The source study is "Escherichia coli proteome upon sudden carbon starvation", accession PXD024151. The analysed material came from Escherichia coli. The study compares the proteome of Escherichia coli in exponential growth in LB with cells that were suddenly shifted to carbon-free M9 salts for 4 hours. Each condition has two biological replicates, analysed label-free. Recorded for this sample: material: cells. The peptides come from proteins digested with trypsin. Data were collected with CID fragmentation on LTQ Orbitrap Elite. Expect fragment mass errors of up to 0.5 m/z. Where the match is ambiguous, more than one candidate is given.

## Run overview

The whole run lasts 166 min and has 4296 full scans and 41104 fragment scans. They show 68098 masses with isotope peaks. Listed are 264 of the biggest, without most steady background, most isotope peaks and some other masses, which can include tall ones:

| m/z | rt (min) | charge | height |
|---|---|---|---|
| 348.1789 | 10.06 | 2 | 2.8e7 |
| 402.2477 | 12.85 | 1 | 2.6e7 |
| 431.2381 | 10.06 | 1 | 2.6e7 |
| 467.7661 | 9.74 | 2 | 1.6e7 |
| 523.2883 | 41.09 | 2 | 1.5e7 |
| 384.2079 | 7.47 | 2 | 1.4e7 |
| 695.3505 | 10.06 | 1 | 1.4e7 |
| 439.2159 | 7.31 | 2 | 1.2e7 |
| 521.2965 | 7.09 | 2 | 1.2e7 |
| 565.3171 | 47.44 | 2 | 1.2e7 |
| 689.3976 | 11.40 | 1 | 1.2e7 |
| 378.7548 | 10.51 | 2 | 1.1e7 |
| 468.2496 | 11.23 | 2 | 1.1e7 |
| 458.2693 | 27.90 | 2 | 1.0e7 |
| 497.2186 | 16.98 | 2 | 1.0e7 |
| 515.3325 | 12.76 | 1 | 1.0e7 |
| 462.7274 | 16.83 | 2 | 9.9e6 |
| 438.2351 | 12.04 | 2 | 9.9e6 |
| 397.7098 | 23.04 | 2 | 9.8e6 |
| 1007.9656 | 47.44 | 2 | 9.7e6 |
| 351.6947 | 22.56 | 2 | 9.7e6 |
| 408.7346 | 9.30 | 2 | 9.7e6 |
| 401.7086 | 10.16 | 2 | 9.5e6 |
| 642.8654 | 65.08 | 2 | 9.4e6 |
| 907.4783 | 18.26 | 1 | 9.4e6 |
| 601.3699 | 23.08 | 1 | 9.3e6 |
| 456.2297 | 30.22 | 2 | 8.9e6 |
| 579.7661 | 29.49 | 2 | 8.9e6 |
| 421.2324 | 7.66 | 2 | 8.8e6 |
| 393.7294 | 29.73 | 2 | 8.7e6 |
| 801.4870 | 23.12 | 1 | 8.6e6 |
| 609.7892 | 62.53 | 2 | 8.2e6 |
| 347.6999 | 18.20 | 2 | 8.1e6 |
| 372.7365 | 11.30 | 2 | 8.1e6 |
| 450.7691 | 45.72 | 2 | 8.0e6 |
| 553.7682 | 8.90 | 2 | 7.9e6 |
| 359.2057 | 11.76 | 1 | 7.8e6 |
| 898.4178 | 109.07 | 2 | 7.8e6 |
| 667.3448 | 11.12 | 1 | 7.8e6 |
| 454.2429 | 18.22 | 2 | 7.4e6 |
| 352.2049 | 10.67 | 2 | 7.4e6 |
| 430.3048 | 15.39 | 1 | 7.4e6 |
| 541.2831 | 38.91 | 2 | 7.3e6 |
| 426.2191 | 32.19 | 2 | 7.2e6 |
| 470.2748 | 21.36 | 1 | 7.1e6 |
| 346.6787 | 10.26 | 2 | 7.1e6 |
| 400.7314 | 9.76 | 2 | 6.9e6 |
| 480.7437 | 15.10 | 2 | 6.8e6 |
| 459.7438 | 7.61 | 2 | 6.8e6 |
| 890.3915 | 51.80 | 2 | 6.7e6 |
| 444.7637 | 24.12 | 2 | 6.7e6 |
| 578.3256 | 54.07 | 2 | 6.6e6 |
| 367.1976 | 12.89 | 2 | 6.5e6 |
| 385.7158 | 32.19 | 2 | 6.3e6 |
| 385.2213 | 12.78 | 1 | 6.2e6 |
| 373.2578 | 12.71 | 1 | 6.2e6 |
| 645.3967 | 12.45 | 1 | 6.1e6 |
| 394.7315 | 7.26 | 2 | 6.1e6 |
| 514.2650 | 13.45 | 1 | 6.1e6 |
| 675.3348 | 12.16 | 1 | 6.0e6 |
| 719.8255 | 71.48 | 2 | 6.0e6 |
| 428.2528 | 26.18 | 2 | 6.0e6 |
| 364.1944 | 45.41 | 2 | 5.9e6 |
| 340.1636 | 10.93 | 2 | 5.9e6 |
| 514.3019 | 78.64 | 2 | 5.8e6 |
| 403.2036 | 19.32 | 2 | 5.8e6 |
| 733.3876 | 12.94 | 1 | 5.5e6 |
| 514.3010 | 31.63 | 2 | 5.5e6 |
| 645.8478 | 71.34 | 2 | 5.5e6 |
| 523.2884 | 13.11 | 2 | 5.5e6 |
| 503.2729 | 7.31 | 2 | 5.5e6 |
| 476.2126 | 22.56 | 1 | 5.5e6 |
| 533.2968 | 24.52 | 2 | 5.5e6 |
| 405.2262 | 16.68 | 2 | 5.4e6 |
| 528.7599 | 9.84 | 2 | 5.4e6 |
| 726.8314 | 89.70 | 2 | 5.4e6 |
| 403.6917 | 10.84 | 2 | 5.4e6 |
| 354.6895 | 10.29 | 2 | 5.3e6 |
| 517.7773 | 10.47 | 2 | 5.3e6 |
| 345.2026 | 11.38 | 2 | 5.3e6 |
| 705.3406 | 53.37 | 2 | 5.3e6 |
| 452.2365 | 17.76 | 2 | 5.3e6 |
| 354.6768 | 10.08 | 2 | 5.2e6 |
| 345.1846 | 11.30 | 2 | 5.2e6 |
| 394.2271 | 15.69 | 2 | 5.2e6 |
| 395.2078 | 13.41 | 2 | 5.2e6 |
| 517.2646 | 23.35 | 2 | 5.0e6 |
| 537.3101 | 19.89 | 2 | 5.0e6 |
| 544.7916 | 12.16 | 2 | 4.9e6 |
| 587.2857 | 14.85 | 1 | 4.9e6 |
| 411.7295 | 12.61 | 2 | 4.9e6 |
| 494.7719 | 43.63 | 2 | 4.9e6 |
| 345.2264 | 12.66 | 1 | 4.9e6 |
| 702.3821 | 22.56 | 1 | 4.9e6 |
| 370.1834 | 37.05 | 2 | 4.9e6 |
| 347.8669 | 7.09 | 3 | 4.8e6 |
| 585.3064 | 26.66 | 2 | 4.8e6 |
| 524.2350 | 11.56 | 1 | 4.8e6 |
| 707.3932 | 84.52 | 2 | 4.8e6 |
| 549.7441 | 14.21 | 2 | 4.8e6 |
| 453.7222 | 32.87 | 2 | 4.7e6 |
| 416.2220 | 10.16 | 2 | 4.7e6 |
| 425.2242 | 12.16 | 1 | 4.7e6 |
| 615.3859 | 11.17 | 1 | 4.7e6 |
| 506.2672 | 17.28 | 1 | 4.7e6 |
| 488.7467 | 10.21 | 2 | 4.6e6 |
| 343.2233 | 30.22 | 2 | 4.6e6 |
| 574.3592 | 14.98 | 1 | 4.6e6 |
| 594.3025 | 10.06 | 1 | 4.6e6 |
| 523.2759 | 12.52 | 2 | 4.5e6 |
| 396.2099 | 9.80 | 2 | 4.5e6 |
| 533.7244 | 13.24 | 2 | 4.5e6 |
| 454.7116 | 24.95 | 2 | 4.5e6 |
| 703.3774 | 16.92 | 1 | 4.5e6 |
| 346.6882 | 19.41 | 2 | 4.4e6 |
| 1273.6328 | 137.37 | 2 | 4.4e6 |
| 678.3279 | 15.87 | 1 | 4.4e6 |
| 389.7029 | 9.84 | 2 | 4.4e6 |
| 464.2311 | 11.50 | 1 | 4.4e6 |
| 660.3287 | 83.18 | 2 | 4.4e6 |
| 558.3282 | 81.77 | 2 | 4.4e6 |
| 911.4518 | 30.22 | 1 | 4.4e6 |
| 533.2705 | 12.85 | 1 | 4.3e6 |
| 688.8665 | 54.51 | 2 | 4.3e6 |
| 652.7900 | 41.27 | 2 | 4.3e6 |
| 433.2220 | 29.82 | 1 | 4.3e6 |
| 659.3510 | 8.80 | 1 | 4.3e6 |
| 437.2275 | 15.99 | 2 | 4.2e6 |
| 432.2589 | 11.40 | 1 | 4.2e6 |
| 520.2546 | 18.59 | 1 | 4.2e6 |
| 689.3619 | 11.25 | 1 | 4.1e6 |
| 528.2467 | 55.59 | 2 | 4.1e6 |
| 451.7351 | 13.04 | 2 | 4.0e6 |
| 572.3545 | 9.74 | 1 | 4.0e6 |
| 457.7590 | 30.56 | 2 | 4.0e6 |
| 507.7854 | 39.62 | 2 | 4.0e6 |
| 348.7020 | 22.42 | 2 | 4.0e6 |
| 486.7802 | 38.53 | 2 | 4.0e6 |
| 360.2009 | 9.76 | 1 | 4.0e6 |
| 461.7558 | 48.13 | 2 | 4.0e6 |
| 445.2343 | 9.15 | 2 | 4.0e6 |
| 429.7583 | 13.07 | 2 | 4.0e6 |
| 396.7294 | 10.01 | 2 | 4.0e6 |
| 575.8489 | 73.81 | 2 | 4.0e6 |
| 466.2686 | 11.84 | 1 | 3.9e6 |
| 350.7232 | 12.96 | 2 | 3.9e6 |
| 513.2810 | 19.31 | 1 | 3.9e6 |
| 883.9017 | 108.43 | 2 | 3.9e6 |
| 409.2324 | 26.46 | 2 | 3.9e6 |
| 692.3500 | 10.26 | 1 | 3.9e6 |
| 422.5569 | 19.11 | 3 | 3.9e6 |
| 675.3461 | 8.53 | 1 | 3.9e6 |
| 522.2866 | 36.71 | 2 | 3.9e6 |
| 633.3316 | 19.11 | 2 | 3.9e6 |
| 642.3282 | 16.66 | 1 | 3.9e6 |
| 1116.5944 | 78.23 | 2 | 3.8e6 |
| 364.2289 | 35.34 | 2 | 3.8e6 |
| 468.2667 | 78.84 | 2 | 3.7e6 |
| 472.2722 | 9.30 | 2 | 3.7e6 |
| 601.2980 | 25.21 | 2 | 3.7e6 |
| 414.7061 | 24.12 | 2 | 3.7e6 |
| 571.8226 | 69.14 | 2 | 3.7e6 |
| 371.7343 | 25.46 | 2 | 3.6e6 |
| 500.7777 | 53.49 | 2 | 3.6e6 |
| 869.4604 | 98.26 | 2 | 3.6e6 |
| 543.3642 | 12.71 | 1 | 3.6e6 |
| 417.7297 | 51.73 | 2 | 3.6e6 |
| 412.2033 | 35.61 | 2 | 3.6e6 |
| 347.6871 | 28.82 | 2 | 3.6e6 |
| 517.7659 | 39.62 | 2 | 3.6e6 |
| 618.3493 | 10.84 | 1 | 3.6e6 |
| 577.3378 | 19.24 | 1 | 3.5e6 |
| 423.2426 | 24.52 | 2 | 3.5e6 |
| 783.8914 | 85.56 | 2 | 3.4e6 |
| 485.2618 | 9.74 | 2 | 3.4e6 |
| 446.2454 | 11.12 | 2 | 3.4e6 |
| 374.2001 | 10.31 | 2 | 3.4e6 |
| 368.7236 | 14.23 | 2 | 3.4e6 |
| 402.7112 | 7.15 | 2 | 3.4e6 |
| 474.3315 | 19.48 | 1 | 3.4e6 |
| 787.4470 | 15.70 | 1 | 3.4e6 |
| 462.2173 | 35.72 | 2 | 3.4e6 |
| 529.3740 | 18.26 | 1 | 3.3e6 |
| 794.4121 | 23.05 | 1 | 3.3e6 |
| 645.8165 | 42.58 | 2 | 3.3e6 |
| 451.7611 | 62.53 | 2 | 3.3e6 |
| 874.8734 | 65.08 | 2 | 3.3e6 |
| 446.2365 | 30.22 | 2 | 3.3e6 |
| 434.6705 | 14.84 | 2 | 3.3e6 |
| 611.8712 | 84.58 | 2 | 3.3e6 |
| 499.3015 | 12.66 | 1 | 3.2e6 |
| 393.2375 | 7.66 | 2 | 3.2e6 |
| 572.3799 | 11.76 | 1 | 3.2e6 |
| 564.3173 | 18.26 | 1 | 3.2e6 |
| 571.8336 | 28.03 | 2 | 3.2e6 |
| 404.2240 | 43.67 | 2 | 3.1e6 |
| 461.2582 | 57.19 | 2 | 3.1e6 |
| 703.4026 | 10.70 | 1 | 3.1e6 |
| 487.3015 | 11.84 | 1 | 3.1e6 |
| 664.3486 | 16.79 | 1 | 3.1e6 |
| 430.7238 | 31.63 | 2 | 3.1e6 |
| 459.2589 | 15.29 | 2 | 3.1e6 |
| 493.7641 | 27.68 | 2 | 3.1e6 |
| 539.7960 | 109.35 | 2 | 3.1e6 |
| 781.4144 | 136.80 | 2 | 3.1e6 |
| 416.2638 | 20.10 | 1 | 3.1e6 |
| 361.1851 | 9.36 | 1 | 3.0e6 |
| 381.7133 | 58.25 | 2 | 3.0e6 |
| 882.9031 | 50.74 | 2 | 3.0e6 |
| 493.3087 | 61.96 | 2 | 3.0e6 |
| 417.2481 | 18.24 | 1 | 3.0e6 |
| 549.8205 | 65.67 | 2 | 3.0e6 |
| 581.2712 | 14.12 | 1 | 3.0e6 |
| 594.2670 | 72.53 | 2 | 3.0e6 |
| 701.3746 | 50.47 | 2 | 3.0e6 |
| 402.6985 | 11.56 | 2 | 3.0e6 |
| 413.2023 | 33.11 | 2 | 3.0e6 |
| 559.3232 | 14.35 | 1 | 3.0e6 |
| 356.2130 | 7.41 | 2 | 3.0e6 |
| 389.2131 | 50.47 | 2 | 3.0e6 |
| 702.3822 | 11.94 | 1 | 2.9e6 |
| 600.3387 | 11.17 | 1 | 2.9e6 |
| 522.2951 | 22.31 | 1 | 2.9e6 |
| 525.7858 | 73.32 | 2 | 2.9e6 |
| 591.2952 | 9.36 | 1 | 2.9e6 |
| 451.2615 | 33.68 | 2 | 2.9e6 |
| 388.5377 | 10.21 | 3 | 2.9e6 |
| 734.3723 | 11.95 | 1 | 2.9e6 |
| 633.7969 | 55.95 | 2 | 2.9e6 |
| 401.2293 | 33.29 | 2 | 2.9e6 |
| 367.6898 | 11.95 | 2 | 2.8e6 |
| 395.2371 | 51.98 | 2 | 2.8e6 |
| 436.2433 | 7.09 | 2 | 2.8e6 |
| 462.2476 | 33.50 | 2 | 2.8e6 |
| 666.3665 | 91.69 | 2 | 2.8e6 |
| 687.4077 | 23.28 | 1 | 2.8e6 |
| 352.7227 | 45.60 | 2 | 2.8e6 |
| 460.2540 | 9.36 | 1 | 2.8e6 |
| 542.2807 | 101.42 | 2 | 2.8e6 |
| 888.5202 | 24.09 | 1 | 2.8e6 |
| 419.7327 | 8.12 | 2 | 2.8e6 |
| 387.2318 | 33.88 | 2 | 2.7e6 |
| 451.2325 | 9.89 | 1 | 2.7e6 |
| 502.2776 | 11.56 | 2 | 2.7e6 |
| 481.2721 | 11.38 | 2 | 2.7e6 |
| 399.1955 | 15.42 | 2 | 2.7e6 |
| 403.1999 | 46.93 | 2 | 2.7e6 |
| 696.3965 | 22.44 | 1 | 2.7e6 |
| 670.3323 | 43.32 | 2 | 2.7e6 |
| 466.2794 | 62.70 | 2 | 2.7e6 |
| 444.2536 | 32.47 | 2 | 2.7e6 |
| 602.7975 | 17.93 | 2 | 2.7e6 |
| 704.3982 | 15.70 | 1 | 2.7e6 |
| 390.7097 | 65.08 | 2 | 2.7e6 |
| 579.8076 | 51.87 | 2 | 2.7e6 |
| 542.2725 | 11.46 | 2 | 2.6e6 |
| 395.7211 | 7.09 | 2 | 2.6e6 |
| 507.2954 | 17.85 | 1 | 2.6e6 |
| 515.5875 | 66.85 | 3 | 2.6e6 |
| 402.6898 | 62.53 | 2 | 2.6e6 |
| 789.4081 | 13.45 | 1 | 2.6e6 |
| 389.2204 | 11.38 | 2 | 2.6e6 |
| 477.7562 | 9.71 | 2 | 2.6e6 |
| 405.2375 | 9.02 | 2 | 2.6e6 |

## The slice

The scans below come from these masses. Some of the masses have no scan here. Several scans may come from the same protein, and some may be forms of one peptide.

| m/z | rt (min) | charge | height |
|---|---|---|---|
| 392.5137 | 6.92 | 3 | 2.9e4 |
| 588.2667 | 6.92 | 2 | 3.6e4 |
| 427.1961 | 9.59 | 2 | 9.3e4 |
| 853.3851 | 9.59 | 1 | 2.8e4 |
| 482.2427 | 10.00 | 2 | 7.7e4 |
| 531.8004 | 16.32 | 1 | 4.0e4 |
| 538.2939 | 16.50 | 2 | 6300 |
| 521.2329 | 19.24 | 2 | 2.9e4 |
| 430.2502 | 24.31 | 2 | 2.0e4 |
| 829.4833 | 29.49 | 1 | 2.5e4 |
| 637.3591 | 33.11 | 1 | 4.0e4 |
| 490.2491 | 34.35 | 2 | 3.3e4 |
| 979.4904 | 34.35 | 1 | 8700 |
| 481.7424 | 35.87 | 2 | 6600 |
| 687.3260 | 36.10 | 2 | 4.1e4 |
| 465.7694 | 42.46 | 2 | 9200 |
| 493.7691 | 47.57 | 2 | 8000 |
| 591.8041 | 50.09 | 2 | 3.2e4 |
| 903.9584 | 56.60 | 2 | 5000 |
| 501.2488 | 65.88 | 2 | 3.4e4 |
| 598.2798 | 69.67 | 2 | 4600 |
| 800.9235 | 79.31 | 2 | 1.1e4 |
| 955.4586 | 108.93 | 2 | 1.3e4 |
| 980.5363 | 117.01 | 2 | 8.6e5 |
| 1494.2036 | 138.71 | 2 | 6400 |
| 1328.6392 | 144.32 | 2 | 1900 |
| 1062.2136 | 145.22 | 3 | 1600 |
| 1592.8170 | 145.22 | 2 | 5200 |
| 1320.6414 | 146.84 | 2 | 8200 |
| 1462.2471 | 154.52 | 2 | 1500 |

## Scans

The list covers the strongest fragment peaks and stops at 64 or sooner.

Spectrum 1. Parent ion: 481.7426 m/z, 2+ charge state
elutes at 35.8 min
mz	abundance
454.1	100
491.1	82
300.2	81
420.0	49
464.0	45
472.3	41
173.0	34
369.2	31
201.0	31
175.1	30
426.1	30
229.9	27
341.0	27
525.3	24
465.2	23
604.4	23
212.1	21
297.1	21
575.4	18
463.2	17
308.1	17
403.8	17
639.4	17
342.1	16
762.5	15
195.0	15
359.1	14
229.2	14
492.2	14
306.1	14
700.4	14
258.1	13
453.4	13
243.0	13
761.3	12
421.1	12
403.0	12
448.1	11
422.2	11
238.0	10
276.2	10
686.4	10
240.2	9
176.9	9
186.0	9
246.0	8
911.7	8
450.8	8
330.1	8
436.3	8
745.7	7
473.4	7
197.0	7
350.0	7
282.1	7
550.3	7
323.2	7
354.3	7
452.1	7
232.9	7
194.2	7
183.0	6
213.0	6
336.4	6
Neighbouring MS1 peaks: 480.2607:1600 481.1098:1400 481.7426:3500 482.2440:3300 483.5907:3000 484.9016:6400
Peptide: ETQIANMR, secure
Protein: Multidrug export protein EmrA (emrA, P27303)
Peak labels: 175.1: y1, 306.1: y2, 420.0: y3, 491.1: y4, 604.4: y5, 359.1: b3, 472.3: b4, 341.0: b3-H2O, 454.1: b4-H2O, 525.3: b5-H2O, 639.4: b6-H2O, 421.1: y3 13C, 473.4: b4 13C, 492.2: y4 13C

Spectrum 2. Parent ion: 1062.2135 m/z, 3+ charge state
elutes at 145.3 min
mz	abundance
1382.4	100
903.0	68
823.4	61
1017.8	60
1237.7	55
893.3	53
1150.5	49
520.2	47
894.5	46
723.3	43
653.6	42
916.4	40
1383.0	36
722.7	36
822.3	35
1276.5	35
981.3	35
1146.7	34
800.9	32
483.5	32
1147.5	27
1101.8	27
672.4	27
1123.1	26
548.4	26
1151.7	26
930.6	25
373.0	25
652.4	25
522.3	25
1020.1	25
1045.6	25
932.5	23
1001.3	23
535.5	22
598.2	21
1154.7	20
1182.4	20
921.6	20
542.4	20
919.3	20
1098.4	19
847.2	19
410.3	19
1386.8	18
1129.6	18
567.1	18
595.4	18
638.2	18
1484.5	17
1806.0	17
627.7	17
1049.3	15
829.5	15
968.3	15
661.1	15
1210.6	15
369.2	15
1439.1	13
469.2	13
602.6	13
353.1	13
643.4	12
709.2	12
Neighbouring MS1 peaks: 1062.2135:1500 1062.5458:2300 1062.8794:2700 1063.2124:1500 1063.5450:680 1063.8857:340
Peptide: [-17.0265]-QAVAEIGAVASGISGSGPTLFALC[+57.0215]DKPETAQR, probable
Protein: Homoserine kinase (thrB, P00547)
Peak labels: 829.5: y7, 1017.8: y19(2+), 1146.7: y22(2+), 1182.4: y23(2+), 353.1: b4, 595.4: b6, 652.4: b7, 723.3: b8, 822.3: b9, 893.3: b10, 1150.5: b13, 1237.7: b14, 1276.5: b15-H2O, 1151.7: b13 13C

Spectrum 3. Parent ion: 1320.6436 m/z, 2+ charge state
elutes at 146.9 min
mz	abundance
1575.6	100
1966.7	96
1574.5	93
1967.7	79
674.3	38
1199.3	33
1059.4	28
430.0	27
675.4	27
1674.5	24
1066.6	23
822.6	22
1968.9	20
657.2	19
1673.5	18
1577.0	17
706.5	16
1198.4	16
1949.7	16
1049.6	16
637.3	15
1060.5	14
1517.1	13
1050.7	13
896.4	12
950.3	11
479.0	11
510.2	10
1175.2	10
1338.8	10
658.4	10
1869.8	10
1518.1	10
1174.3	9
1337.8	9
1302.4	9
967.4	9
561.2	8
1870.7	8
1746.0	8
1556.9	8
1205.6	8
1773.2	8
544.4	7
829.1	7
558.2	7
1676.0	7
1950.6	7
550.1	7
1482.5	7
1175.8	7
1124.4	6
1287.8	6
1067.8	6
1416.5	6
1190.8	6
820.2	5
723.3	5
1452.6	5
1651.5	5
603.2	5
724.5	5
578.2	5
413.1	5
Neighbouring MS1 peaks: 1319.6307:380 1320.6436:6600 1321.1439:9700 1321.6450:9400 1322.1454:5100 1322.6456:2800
Peptide: MIPFNAPPVVGTELDYMQSAMGSGK, secure
Protein: dTDP-4-amino-4,6-dideoxygalactose transaminase (wecE, P27833)
Peak labels: 479.0: y5, 550.1: y6, 637.3: y7, 896.4: y9, 1059.4: y10, 1174.3: y11, 1287.8: y12, 1416.5: y13, 1574.5: y15, 1673.5: y16, 1869.8: y18, 1966.7: y19, 1198.4: y23(2+), 603.2: b5, 674.3: b6, 967.4: b9, 1066.6: b10, 1949.7: y19-NH3, 657.2: b6-NH3, 950.3: b9-NH3, 1049.6: b10-NH3, 658.4: b6-NH3 13C, 1050.7: b10-NH3 13C, 1060.5: y10 13C, 1067.8: b10 13C, 1575.6: y15 13C, 1870.7: y18 13C, 1950.6: y19-NH3 13C, 1967.7: y19 13C

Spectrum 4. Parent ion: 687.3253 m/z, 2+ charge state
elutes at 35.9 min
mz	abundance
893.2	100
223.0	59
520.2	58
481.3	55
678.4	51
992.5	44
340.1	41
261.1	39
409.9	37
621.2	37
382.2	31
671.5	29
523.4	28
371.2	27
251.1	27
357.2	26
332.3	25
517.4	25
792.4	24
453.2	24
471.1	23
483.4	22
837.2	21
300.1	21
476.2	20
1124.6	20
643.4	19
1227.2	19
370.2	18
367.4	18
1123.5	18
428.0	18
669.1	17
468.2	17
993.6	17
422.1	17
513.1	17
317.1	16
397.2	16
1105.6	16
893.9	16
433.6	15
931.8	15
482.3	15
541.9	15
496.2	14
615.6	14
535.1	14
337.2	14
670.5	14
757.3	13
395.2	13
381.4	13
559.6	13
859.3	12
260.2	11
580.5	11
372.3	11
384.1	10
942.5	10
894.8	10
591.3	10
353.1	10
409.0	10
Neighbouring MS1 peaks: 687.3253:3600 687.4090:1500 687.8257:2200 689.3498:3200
Peptide: SYMVTNGTSTANK, secure
Protein: Inducible lysine decarboxylase (cadA, P0A9H4)
Peak labels: 261.1: y2, 332.3: y3, 520.2: y5, 621.2: y6, 340.1: y7(2+), 792.4: y8, 992.5: y10, 1123.5: y11, 251.1: b2, 382.2: b3, 481.3: b4, 1105.6: y11-H2O, 223.0: a2, 453.2: a4, 482.3: b4 13C, 993.6: y10 13C

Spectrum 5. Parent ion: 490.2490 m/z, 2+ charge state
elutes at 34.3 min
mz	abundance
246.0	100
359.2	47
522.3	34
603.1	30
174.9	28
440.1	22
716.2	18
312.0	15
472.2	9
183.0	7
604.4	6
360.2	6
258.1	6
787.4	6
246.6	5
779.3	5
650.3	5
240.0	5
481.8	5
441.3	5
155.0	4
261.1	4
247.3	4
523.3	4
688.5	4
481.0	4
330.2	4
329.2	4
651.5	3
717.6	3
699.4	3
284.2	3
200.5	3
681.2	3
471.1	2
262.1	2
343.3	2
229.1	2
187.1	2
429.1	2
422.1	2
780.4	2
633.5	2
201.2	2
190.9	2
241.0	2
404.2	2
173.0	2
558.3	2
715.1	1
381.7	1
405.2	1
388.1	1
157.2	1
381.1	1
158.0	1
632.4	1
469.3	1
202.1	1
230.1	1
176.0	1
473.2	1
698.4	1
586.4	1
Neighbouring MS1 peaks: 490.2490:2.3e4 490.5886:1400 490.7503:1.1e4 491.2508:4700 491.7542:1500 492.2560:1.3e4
Peptide: EAEQYIAR, secure
Protein: Inducible lysine decarboxylase (cadA, P0A9H4)
Peak labels: 174.9: y1, 246.0: y2, 359.2: y3, 522.3: y4, 650.3: y5, 779.3: y6, 330.2: b3, 229.1: y2-NH3, 183.0: b2-H2O, 312.0: b3-H2O, 440.1: b4-H2O, 603.1: b5-H2O, 716.2: b6-H2O, 787.4: b7-H2O, 360.2: y3 13C, 441.3: b4-H2O 13C, 523.3: y4 13C, 780.4: y6 13C

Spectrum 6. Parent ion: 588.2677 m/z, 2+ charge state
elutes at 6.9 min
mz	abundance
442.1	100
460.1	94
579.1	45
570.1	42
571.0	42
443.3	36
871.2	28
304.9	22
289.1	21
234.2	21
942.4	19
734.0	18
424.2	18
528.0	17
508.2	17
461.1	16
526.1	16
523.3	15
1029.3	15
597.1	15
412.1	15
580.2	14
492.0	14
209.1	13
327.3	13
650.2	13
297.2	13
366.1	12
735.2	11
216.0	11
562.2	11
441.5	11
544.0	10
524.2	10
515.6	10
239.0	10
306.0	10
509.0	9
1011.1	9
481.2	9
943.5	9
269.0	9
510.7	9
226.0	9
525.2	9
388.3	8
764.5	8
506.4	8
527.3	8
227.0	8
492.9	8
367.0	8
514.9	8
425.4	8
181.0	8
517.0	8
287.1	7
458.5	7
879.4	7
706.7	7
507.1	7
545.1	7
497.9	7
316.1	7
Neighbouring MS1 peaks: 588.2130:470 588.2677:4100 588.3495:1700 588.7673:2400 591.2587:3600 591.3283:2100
Peptide: [-17.0265]-QNADNAHHASK, secure
Protein: Methyl-accepting chemotaxis protein III (trg, P05704)
Peak labels: 234.2: y2, 304.9: y3, 442.1: y4, 650.2: y6, 879.4: y8, 226.0: b2, 297.2: b3, 412.1: b4, 526.1: b5, 597.1: b6, 734.0: b7, 871.2: b8, 942.4: b9, 1029.3: b10, 216.0: y2-H2O, 287.1: y3-H2O, 424.2: y4-H2O, 562.2: y5-NH3, 209.1: b2-NH3, 508.2: b5-H2O, 1011.1: b10-H2O, 269.0: a3, 497.9: a5, 443.3: y4 13C, 735.2: b7 13C, 943.5: b9 13C

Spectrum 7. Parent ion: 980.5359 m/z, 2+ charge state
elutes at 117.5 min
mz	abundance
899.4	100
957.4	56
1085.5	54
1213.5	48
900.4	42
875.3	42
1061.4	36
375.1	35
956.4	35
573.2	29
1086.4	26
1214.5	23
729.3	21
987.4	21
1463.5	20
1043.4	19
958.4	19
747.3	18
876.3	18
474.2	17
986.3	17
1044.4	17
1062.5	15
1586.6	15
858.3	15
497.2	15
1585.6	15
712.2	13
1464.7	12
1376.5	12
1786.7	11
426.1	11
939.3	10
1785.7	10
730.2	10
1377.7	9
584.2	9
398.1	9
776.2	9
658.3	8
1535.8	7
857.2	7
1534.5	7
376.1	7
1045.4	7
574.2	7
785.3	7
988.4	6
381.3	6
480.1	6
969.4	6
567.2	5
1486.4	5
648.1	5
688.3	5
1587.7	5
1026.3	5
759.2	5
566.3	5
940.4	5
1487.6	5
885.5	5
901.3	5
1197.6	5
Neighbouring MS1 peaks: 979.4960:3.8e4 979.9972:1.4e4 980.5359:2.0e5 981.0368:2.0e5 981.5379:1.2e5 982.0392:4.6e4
Peptide: VVNIASYQVSPNDVVSIR, secure
Protein: Small ribosomal subunit protein uS4 (rpsD, P0A7W0)
Peak labels: 375.1: y3, 474.2: y4, 573.2: y5, 688.3: y6, 899.4: y8, 986.3: y9, 1085.5: y10, 1213.5: y11, 1376.5: y12, 1463.5: y13, 426.1: b4, 497.2: b5, 584.2: b6, 747.3: b7, 875.3: b8, 1061.4: b10, 1585.6: b15, 1785.7: b17, 785.3: y7-NH3, 969.4: y9-NH3, 480.1: b5-NH3, 566.3: b6-H2O, 567.2: b6-NH3, 729.3: b7-H2O, 857.2: b8-H2O, 858.3: b8-NH3, 956.4: b9-H2O, 957.4: b9-NH3, 1043.4: b10-H2O, 398.1: a4, 376.1: y3 13C, 574.2: y5 13C, 876.3: b8 13C, 900.4: y8 13C, 958.4: b9-NH3 13C, 1062.5: b10 13C, 1086.4: y10 13C, 1214.5: y11 13C, 1464.7: y13 13C, 1586.6: b15 13C, 1786.7: b17 13C

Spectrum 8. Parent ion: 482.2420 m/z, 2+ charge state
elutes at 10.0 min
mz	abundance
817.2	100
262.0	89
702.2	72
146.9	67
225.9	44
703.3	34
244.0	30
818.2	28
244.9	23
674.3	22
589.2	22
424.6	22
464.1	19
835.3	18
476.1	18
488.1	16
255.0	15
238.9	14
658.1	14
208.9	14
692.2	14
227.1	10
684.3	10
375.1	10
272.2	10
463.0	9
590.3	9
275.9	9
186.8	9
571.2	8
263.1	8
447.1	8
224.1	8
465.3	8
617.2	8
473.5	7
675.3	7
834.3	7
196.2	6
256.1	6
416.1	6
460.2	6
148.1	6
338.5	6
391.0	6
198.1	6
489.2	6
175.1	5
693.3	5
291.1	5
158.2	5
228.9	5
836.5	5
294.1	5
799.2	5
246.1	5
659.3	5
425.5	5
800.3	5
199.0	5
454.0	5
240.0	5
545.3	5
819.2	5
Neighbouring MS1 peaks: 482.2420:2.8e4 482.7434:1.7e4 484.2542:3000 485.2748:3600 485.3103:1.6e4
Peptide: DRSETIDK, secure
Protein: Type I restriction enzyme EcoKI endonuclease subunit (hsdR, P08956)
Peak labels: 146.9: y1, 262.0: y2, 375.1: y3, 476.1: y4, 238.9: y4(2+), 692.2: y6, 424.6: y7(2+), 488.1: b4, 589.2: b5, 702.2: b6, 817.2: b7, 255.0: b2-NH3, 571.2: b5-H2O, 684.3: b6-H2O, 799.2: b7-H2O, 244.0: a2, 674.3: y6-H2O or a6, 489.2: b4 13C, 590.3: b5 13C, 693.3: y6 13C, 703.3: b6 13C, 818.2: b7 13C

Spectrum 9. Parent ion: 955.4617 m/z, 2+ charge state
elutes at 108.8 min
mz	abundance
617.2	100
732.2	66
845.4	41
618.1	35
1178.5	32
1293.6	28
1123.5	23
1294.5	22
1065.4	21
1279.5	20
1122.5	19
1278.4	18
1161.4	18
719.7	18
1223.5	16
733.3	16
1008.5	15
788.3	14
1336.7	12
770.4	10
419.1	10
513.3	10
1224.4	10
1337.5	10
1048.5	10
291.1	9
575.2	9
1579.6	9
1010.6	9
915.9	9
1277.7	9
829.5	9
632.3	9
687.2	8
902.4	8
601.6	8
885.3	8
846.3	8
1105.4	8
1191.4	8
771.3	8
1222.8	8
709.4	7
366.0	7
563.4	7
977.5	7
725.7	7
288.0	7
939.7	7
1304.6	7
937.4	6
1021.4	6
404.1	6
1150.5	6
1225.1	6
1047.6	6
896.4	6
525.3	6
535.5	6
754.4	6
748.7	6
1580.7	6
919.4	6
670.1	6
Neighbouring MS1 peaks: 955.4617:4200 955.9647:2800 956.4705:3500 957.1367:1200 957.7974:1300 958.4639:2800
Peptide: AVC[+57.0215]NELTNYLDPTGSQK, secure
Protein: Type I restriction enzyme EcoKI endonuclease subunit (hsdR, P08956)
Peak labels: 419.1: y4, 617.2: y6, 732.2: y7, 845.4: y8, 1008.5: y9, 1122.5: y10, 1223.5: y11, 1336.7: y12, 1579.6: y14, 687.2: b6, 788.3: b7, 902.4: b8, 1065.4: b9, 1178.5: b10, 1293.6: b11, 1105.4: y10-NH3, 670.1: b6-NH3, 770.4: b7-H2O, 885.3: b8-NH3, 1161.4: b10-NH3, 1150.5: a10, 618.1: y6 13C, 846.3: y8 13C, 1224.4: y11 13C, 1294.5: b11 13C, 1337.5: y12 13C, 1580.7: y14 13C

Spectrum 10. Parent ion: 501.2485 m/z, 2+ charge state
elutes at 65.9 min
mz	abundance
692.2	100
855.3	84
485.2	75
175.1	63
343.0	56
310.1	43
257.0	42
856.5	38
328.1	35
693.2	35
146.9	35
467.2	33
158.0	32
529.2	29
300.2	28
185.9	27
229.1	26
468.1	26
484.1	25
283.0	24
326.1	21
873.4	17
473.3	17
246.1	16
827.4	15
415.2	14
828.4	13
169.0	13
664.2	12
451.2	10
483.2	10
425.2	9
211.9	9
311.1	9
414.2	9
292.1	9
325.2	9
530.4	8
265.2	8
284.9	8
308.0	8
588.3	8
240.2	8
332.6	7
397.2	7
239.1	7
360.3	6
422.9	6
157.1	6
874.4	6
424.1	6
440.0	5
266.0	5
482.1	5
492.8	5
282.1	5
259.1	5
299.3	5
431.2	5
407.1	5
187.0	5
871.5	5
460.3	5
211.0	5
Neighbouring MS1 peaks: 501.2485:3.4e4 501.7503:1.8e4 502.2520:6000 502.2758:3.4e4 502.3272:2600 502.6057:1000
Peptide: [-17.0265]-QFRNYYK, probable
Protein: Small ribosomal subunit protein uS4 (rpsD, P0A7W0)
Peak labels: 146.9: y1, 310.1: y2, 473.3: y3, 259.1: b2, 415.2: b3, 529.2: b4, 265.2: b4(2+), 692.2: b5, 855.3: b6, 292.1: y2-H2O, 397.2: b3-H2O, 664.2: a5, 530.4: b4 13C, 693.2: b5 13C, 856.5: b6 13C

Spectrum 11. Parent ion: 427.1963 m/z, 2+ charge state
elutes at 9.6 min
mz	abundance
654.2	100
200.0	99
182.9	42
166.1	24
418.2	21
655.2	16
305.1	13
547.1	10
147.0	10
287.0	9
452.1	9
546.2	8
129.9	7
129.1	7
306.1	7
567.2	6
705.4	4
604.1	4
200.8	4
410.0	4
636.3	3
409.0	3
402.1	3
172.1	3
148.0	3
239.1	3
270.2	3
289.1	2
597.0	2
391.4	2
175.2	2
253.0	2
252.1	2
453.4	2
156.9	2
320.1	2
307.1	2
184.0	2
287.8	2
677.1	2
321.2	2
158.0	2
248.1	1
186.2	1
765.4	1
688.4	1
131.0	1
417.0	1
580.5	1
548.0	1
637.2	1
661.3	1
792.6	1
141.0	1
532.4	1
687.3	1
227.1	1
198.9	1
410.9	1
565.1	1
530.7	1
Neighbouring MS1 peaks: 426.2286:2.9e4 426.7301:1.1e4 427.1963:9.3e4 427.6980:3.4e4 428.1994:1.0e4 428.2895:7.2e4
Peptide: AQSDYNR, secure
Protein: Multidrug export protein EmrA (emrA, P27303)
Peak labels: 175.2: y1, 289.1: y2, 452.1: y3, 567.2: y4, 654.2: y5, 200.0: b2, 287.0: b3, 402.1: b4, 636.3: y5-H2O, 182.9: b2-NH3, 547.1: b5-H2O, 172.1: a2, 418.2: parent-H2O(2+), 548.0: b5-H2O 13C, 655.2: y5 13C

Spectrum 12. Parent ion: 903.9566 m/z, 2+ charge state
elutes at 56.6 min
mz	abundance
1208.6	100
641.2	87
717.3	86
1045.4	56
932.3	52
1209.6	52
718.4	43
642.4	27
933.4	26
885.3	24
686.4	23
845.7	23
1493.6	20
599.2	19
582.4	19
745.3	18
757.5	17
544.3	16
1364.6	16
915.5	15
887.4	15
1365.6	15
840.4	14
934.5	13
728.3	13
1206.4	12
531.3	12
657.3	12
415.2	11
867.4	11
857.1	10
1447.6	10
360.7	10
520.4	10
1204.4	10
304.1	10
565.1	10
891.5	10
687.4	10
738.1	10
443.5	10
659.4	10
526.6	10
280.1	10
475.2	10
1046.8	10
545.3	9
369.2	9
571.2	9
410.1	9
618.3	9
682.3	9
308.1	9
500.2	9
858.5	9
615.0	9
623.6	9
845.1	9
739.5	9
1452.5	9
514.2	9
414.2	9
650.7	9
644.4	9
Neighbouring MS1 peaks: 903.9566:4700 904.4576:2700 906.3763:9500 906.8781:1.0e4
Peptide: NAQEGVYLSKGEQVER, secure
Protein: Type I restriction enzyme EcoKI endonuclease subunit (hsdR, P08956)
Peak labels: 304.1: y2, 531.3: y4, 717.3: y6, 932.3: y8, 1045.4: y9, 1208.6: y10, 1364.6: y12, 1493.6: y13, 500.2: b5, 599.2: b6, 571.2: a6, 514.2: y4-NH3 or y9-H2O(2+), 718.4: y6 13C, 933.4: y8 13C, 1209.6: y10 13C, 1365.6: y12 13C

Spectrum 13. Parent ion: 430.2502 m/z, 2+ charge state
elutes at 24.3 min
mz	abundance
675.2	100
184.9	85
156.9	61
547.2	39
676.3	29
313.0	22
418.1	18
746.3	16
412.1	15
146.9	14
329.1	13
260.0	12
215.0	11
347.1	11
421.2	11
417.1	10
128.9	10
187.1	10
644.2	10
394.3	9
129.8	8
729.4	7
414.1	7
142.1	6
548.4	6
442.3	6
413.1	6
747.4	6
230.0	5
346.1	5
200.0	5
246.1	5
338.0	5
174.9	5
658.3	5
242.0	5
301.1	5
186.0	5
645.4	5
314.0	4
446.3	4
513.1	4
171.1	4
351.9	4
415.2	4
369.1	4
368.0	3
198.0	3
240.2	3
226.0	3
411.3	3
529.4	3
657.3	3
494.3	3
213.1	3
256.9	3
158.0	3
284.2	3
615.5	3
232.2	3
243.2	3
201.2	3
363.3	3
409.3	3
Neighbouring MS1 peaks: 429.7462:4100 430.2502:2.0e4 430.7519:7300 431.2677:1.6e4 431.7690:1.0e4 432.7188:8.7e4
Peptide: LAQEASIK, secure
Protein: Methyl-accepting chemotaxis protein III (trg, P05704)
Peak labels: 146.9: y1, 260.0: y2, 347.1: y3, 418.1: y4, 547.2: y5, 675.2: y6, 746.3: y7, 184.9: b2, 313.0: b3, 513.1: b5, 128.9: y1-H2O, 242.0: y2-H2O, 156.9: a2, 414.1: a4, 329.1: y3-H2O or y6-H2O(2+), 421.2: parent-H2O(2+), 676.3: y6 13C, 747.4: y7 13C

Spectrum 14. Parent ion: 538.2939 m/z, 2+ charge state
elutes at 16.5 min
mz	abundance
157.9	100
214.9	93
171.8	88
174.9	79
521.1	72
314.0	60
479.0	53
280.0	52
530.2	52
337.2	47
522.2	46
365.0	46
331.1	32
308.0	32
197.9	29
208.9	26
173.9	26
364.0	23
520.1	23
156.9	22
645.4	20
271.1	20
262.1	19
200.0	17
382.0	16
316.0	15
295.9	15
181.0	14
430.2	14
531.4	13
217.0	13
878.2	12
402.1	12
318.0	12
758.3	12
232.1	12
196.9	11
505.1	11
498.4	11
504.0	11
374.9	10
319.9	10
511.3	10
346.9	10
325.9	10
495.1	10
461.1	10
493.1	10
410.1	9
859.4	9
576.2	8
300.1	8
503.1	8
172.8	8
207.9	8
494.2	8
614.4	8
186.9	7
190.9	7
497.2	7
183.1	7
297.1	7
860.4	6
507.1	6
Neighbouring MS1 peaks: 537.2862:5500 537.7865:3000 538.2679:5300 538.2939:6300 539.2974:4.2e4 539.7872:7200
Peptide: SETIDKQVR, secure
Protein: Type I restriction enzyme EcoKI endonuclease subunit (hsdR, P08956)
Peak labels: 174.9: y1, 402.1: y3, 530.2: y4, 645.4: y5, 758.3: y6, 859.4: y7, 430.2: y7(2+), 217.0: b2, 318.0: b3, 156.9: y1-H2O, 300.1: b3-H2O, 531.4: y4 13C

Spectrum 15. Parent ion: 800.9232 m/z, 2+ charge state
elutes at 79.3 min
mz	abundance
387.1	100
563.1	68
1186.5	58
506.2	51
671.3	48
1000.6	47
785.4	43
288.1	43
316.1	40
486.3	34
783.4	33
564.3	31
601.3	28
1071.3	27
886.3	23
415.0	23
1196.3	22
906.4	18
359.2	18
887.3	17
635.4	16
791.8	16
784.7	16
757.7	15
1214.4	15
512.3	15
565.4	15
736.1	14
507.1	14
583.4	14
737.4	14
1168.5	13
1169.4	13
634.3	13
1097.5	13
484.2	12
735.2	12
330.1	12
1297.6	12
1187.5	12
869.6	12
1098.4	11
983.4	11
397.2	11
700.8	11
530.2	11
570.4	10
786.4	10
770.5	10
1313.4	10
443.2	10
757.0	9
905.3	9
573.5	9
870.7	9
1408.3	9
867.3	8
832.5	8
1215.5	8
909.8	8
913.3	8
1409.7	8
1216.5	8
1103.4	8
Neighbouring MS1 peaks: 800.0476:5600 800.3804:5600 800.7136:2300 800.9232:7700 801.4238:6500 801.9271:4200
Peptide: SLDVDANTNGQVVIR, secure
Protein: Putative acyl-CoA thioester hydrolase YbhC (ybhC, P46130)
Peak labels: 288.1: y2, 387.1: y3, 486.3: y4, 671.3: y6, 785.4: y7, 886.3: y8, 1000.6: y9, 1071.3: y10, 1186.5: y11, 700.8: y13(2+), 316.1: b3, 415.0: b4, 530.2: b5, 601.3: b6, 1214.4: b12, 1313.4: b13, 983.4: y9-NH3, 1168.5: y11-H2O, 397.2: b4-H2O, 512.3: b5-H2O, 913.3: b9-NH3, 1196.3: b12-H2O, 1409.7: b14-NH3, 791.8: parent-H2O(2+), 786.4: y7 13C, 1187.5: y11 13C, 1215.5: b12 13C

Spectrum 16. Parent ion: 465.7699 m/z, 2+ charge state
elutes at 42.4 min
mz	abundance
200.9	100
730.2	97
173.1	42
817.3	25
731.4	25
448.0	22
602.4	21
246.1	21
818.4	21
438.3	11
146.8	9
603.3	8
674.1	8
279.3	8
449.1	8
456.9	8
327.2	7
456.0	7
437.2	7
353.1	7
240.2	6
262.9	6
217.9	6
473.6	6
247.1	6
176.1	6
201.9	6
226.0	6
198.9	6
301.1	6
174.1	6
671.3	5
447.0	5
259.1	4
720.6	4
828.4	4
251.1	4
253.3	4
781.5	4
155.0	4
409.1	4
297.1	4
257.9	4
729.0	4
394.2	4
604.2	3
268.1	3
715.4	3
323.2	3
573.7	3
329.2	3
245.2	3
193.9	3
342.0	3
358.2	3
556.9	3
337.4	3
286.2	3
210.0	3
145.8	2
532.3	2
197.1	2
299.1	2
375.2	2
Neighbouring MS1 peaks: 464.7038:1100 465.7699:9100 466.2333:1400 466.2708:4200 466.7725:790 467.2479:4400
Peptide: ISGAENIVK, secure
Protein: Uncharacterized protein YegR (yegR, P76406)
Peak labels: 146.8: y1, 246.1: y2, 602.4: y5, 730.2: y7, 817.3: y8, 200.9: b2, 173.1: a2, 603.3: y5 13C, 731.4: y7 13C

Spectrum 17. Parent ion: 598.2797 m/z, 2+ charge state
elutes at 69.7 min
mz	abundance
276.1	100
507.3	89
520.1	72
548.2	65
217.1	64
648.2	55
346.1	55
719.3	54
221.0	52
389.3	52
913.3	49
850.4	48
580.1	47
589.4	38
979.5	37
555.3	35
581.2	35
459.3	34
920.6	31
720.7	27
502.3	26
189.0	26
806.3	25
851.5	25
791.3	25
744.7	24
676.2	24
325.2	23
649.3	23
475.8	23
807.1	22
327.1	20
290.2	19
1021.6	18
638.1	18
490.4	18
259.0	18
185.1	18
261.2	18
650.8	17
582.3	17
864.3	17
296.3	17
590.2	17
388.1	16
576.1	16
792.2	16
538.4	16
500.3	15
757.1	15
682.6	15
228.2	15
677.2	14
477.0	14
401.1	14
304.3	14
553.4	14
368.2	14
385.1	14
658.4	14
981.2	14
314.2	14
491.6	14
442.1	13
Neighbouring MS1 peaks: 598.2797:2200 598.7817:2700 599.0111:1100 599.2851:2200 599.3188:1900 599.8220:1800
Peptide: SEEMAQMITR, secure
Protein: Succinate semialdehyde dehydrogenase [NAD(P)+] Sad (sad, P76149)
Peak labels: 276.1: y2, 389.3: y3, 520.1: y4, 648.2: y5, 719.3: y6, 850.4: y7, 979.5: y8, 490.4: y8(2+), 217.1: b2, 346.1: b3, 548.2: b5, 676.2: b6, 920.6: b8, 1021.6: b9, 502.3: y4-H2O, 459.3: b4-H2O, 189.0: a2, 589.4: parent-H2O(2+), 649.3: y5 13C, 851.5: y7 13C

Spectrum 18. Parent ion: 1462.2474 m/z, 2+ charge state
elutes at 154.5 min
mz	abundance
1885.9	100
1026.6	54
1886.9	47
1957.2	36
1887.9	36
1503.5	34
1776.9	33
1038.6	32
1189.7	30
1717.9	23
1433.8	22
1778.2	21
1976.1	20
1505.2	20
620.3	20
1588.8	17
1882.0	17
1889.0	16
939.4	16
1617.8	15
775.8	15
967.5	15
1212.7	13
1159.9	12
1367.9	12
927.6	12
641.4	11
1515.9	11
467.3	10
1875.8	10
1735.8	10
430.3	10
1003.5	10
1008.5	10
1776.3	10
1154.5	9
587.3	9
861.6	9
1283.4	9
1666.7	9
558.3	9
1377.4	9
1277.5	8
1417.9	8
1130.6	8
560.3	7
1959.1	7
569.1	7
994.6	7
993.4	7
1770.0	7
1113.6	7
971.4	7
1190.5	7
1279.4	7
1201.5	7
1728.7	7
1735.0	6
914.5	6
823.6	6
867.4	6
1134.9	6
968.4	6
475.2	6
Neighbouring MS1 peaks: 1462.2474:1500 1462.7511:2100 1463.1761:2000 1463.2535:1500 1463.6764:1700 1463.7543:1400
Peptide: TQQEAYVFAPATLSNIYYGFLAVNSR, probable
Protein: Putative acyl-CoA thioester hydrolase YbhC (ybhC, P46130)
Peak labels: 475.2: y4, 1026.6: y9, 1189.7: y10, 1503.5: y13, 1717.9: y15, 1885.9: y17, 1957.2: y18, 558.3: b5, 967.5: b8, 1038.6: b9, 1735.0: b16, 641.4: y6-H2O, 1008.5: y9-H2O, 939.4: a8, 968.4: b8 13C, 1886.9: y17 13C

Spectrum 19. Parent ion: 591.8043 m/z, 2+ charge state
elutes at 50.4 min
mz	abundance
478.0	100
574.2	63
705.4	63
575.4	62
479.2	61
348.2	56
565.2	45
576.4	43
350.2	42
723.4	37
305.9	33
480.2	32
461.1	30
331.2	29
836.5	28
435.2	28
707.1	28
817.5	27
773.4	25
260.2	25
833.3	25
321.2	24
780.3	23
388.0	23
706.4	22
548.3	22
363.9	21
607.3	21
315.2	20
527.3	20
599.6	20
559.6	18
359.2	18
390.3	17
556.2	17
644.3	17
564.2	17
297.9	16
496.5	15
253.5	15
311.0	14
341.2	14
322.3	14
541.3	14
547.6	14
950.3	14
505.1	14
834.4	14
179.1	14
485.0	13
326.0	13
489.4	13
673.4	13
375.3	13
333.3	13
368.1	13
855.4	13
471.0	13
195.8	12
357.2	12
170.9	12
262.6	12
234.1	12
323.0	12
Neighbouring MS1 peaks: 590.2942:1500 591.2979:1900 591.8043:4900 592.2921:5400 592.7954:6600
Peptide: [-17.0265]-QTHQLMINSK, secure
Protein: Multidrug export protein EmrA (emrA, P27303)
Peak labels: 234.1: y2, 348.2: y3, 461.1: y4, 705.4: y6, 833.3: y7, 350.2: b3, 478.0: b4, 706.4: y6 13C, 834.4: y7 13C

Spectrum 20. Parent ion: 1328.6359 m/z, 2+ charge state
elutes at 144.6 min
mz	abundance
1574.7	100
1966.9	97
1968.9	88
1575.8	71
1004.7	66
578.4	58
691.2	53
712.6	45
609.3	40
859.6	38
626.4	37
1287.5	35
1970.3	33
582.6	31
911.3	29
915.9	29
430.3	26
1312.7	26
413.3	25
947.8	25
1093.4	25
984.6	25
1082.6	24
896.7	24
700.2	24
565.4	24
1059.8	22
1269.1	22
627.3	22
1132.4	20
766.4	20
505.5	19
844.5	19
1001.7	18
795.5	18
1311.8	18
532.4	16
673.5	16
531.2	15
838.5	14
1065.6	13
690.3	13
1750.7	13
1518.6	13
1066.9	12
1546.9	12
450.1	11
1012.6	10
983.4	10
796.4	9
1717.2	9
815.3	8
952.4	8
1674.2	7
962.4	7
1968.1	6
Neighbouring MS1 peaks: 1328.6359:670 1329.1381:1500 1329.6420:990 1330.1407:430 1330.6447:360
Relative to scan 3, the neutral mass is about 15.98 Da heavier. The peaks in common include that scan's y12, y15 and y19. Moved by the same mass: scan 3's b6 to 690.3, b9 to 983.4, b10 to 1082.6.
Peptide: M[+15.9949]IPFNAPPVVGTELDYMQSAMGSGK, probable
Protein: dTDP-4-amino-4,6-dideoxygalactose transaminase (wecE, P27833)
Peak labels: 1287.5: y12, 1574.7: y15, 1966.9: y19, 690.3: b6, 983.4: b9, 1082.6: b10, 1065.6: b10-NH3, 1575.8: y15 13C

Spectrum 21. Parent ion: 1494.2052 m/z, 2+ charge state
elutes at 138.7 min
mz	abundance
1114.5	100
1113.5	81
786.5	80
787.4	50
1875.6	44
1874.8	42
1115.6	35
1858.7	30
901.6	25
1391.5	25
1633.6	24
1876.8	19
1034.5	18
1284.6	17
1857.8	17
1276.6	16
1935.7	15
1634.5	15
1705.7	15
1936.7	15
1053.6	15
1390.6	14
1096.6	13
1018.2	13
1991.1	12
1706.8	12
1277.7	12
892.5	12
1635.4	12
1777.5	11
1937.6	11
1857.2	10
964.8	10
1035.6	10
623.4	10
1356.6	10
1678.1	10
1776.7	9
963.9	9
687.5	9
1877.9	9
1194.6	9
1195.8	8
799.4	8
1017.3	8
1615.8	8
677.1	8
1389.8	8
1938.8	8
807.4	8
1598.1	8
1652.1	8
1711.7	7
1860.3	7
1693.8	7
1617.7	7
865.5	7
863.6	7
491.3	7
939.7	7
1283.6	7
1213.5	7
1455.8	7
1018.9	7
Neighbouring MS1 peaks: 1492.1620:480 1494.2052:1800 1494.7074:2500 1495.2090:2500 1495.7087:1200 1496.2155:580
Peptide: GVNDFTYAIAC[+57.0215]AAENNYPDDPNTTLIK, probable
Protein: Type I restriction enzyme EcoKI endonuclease subunit (hsdR, P08956)
Peak labels: 786.5: y7, 901.6: y8, 1113.5: y10, 1276.6: y11, 1390.6: y12, 1633.6: y14, 1935.7: y17, 1283.6: b12, 1711.7: b16, 1874.8: b17, 1615.8: y14-H2O, 1034.5: b10-H2O, 1194.6: b11-H2O, 1693.8: b16-H2O, 1857.8: b17-NH3, 787.4: y7 13C, 1277.7: y11 13C, 1634.5: y14 13C, 1875.6: b17 13C, 1936.7: y17 13C

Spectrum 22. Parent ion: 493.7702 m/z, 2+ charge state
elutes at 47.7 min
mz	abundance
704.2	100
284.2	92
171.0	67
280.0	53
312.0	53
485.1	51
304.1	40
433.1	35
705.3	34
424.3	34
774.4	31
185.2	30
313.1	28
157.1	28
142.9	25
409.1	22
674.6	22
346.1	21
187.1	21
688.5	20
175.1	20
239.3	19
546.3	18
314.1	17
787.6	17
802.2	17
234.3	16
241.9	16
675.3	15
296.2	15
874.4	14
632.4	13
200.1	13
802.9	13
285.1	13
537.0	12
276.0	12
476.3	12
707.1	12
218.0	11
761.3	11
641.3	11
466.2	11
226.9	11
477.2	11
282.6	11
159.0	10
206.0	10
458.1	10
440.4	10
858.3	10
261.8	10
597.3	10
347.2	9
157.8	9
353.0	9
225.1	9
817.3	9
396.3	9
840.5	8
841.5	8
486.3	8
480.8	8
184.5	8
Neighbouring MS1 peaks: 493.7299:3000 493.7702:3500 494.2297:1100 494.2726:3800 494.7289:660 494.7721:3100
Peptide: QALQLEER, secure
Protein: Uxu operon transcriptional regulator (uxuR, P39161)
Peak labels: 175.1: y1, 304.1: y2, 433.1: y3, 546.3: y4, 858.3: y7, 200.1: b2, 157.1: y1-H2O, 840.5: y7-H2O, 296.2: b3-NH3, 485.1: parent-H2O(2+)

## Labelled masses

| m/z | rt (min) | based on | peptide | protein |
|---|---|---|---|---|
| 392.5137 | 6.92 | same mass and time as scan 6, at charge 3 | [-17.0265]-QNADNAHHASK | trg |
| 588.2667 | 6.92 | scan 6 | [-17.0265]-QNADNAHHASK | trg |
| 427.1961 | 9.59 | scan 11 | AQSDYNR | emrA |
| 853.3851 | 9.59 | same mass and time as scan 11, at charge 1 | AQSDYNR | emrA |
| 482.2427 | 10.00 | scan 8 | DRSETIDK | hsdR |
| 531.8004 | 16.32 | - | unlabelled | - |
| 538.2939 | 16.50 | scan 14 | SETIDKQVR | hsdR |
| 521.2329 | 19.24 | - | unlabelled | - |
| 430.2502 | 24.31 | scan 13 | LAQEASIK | trg |
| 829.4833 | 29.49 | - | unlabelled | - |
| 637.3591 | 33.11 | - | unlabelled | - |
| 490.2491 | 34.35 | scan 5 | EAEQYIAR | cadA |
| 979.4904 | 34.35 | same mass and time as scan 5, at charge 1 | EAEQYIAR | cadA |
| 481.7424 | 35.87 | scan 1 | ETQIANMR | emrA |
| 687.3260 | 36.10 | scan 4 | SYMVTNGTSTANK | cadA |
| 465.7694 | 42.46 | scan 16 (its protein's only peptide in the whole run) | ISGAENIVK | yegR (rests on one peptide) |
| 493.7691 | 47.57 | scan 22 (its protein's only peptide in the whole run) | QALQLEER | uxuR (rests on one peptide) |
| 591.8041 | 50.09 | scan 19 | [-17.0265]-QTHQLMINSK | emrA |
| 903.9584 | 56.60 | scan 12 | NAQEGVYLSKGEQVER | hsdR |
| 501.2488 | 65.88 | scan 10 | [-17.0265]-QFRNYYK | rpsD |
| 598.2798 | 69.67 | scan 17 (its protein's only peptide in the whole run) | SEEMAQMITR | sad (rests on one peptide) |
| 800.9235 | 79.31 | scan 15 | SLDVDANTNGQVVIR | ybhC |
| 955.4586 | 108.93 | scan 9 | AVC[+57.0215]NELTNYLDPTGSQK | hsdR |
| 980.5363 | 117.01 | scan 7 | VVNIASYQVSPNDVVSIR | rpsD |
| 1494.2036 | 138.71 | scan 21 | GVNDFTYAIAC[+57.0215]AAENNYPDDPNTTLIK | hsdR |
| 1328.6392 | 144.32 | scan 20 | M[+15.9949]IPFNAPPVVGTELDYMQSAMGSGK | wecE |
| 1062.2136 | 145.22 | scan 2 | [-17.0265]-QAVAEIGAVASGISGSGPTLFALC[+57.0215]DKPETAQR | thrB |
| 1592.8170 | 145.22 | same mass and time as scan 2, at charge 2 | [-17.0265]-QAVAEIGAVASGISGSGPTLFALC[+57.0215]DKPETAQR | thrB |
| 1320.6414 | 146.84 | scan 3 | MIPFNAPPVVGTELDYMQSAMGSGK | wecE |
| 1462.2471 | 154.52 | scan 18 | TQQEAYVFAPATLSNIYYGFLAVNSR | ybhC |

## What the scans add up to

- Scans 1, 11 and 19: 3 peptides of Multidrug export protein EmrA (emrA, P27303). These scans cover residues 114-123, 139-145 and 260-267 of its 390 residues.
- Scans 4 and 5: 2 peptides of Inducible lysine decarboxylase (cadA, P0A9H4). These scans cover residues 199-206 and 213-225 of its 715 residues.
- Scans 6 and 13: 2 peptides of Methyl-accepting chemotaxis protein III (trg, P05704). These scans cover residues 326-344 of its 546 residues.
- Scans 7 and 10: 2 peptides of Small ribosomal subunit protein uS4 (rpsD, P0A7W0). These scans cover residues 71-77 and 129-146 of its 206 residues.
- Scans 8, 9, 12, 14 and 21: 5 peptides of Type I restriction enzyme EcoKI endonuclease subunit (hsdR, P08956). These scans cover residues 12-38, 660-675, 710-726 and 915-925 of its 1170 residues.
- Scans 15 and 18: 2 peptides of Putative acyl-CoA thioester hydrolase YbhC (ybhC, P46130). These scans cover residues 307-332 and 346-360 of its 427 residues.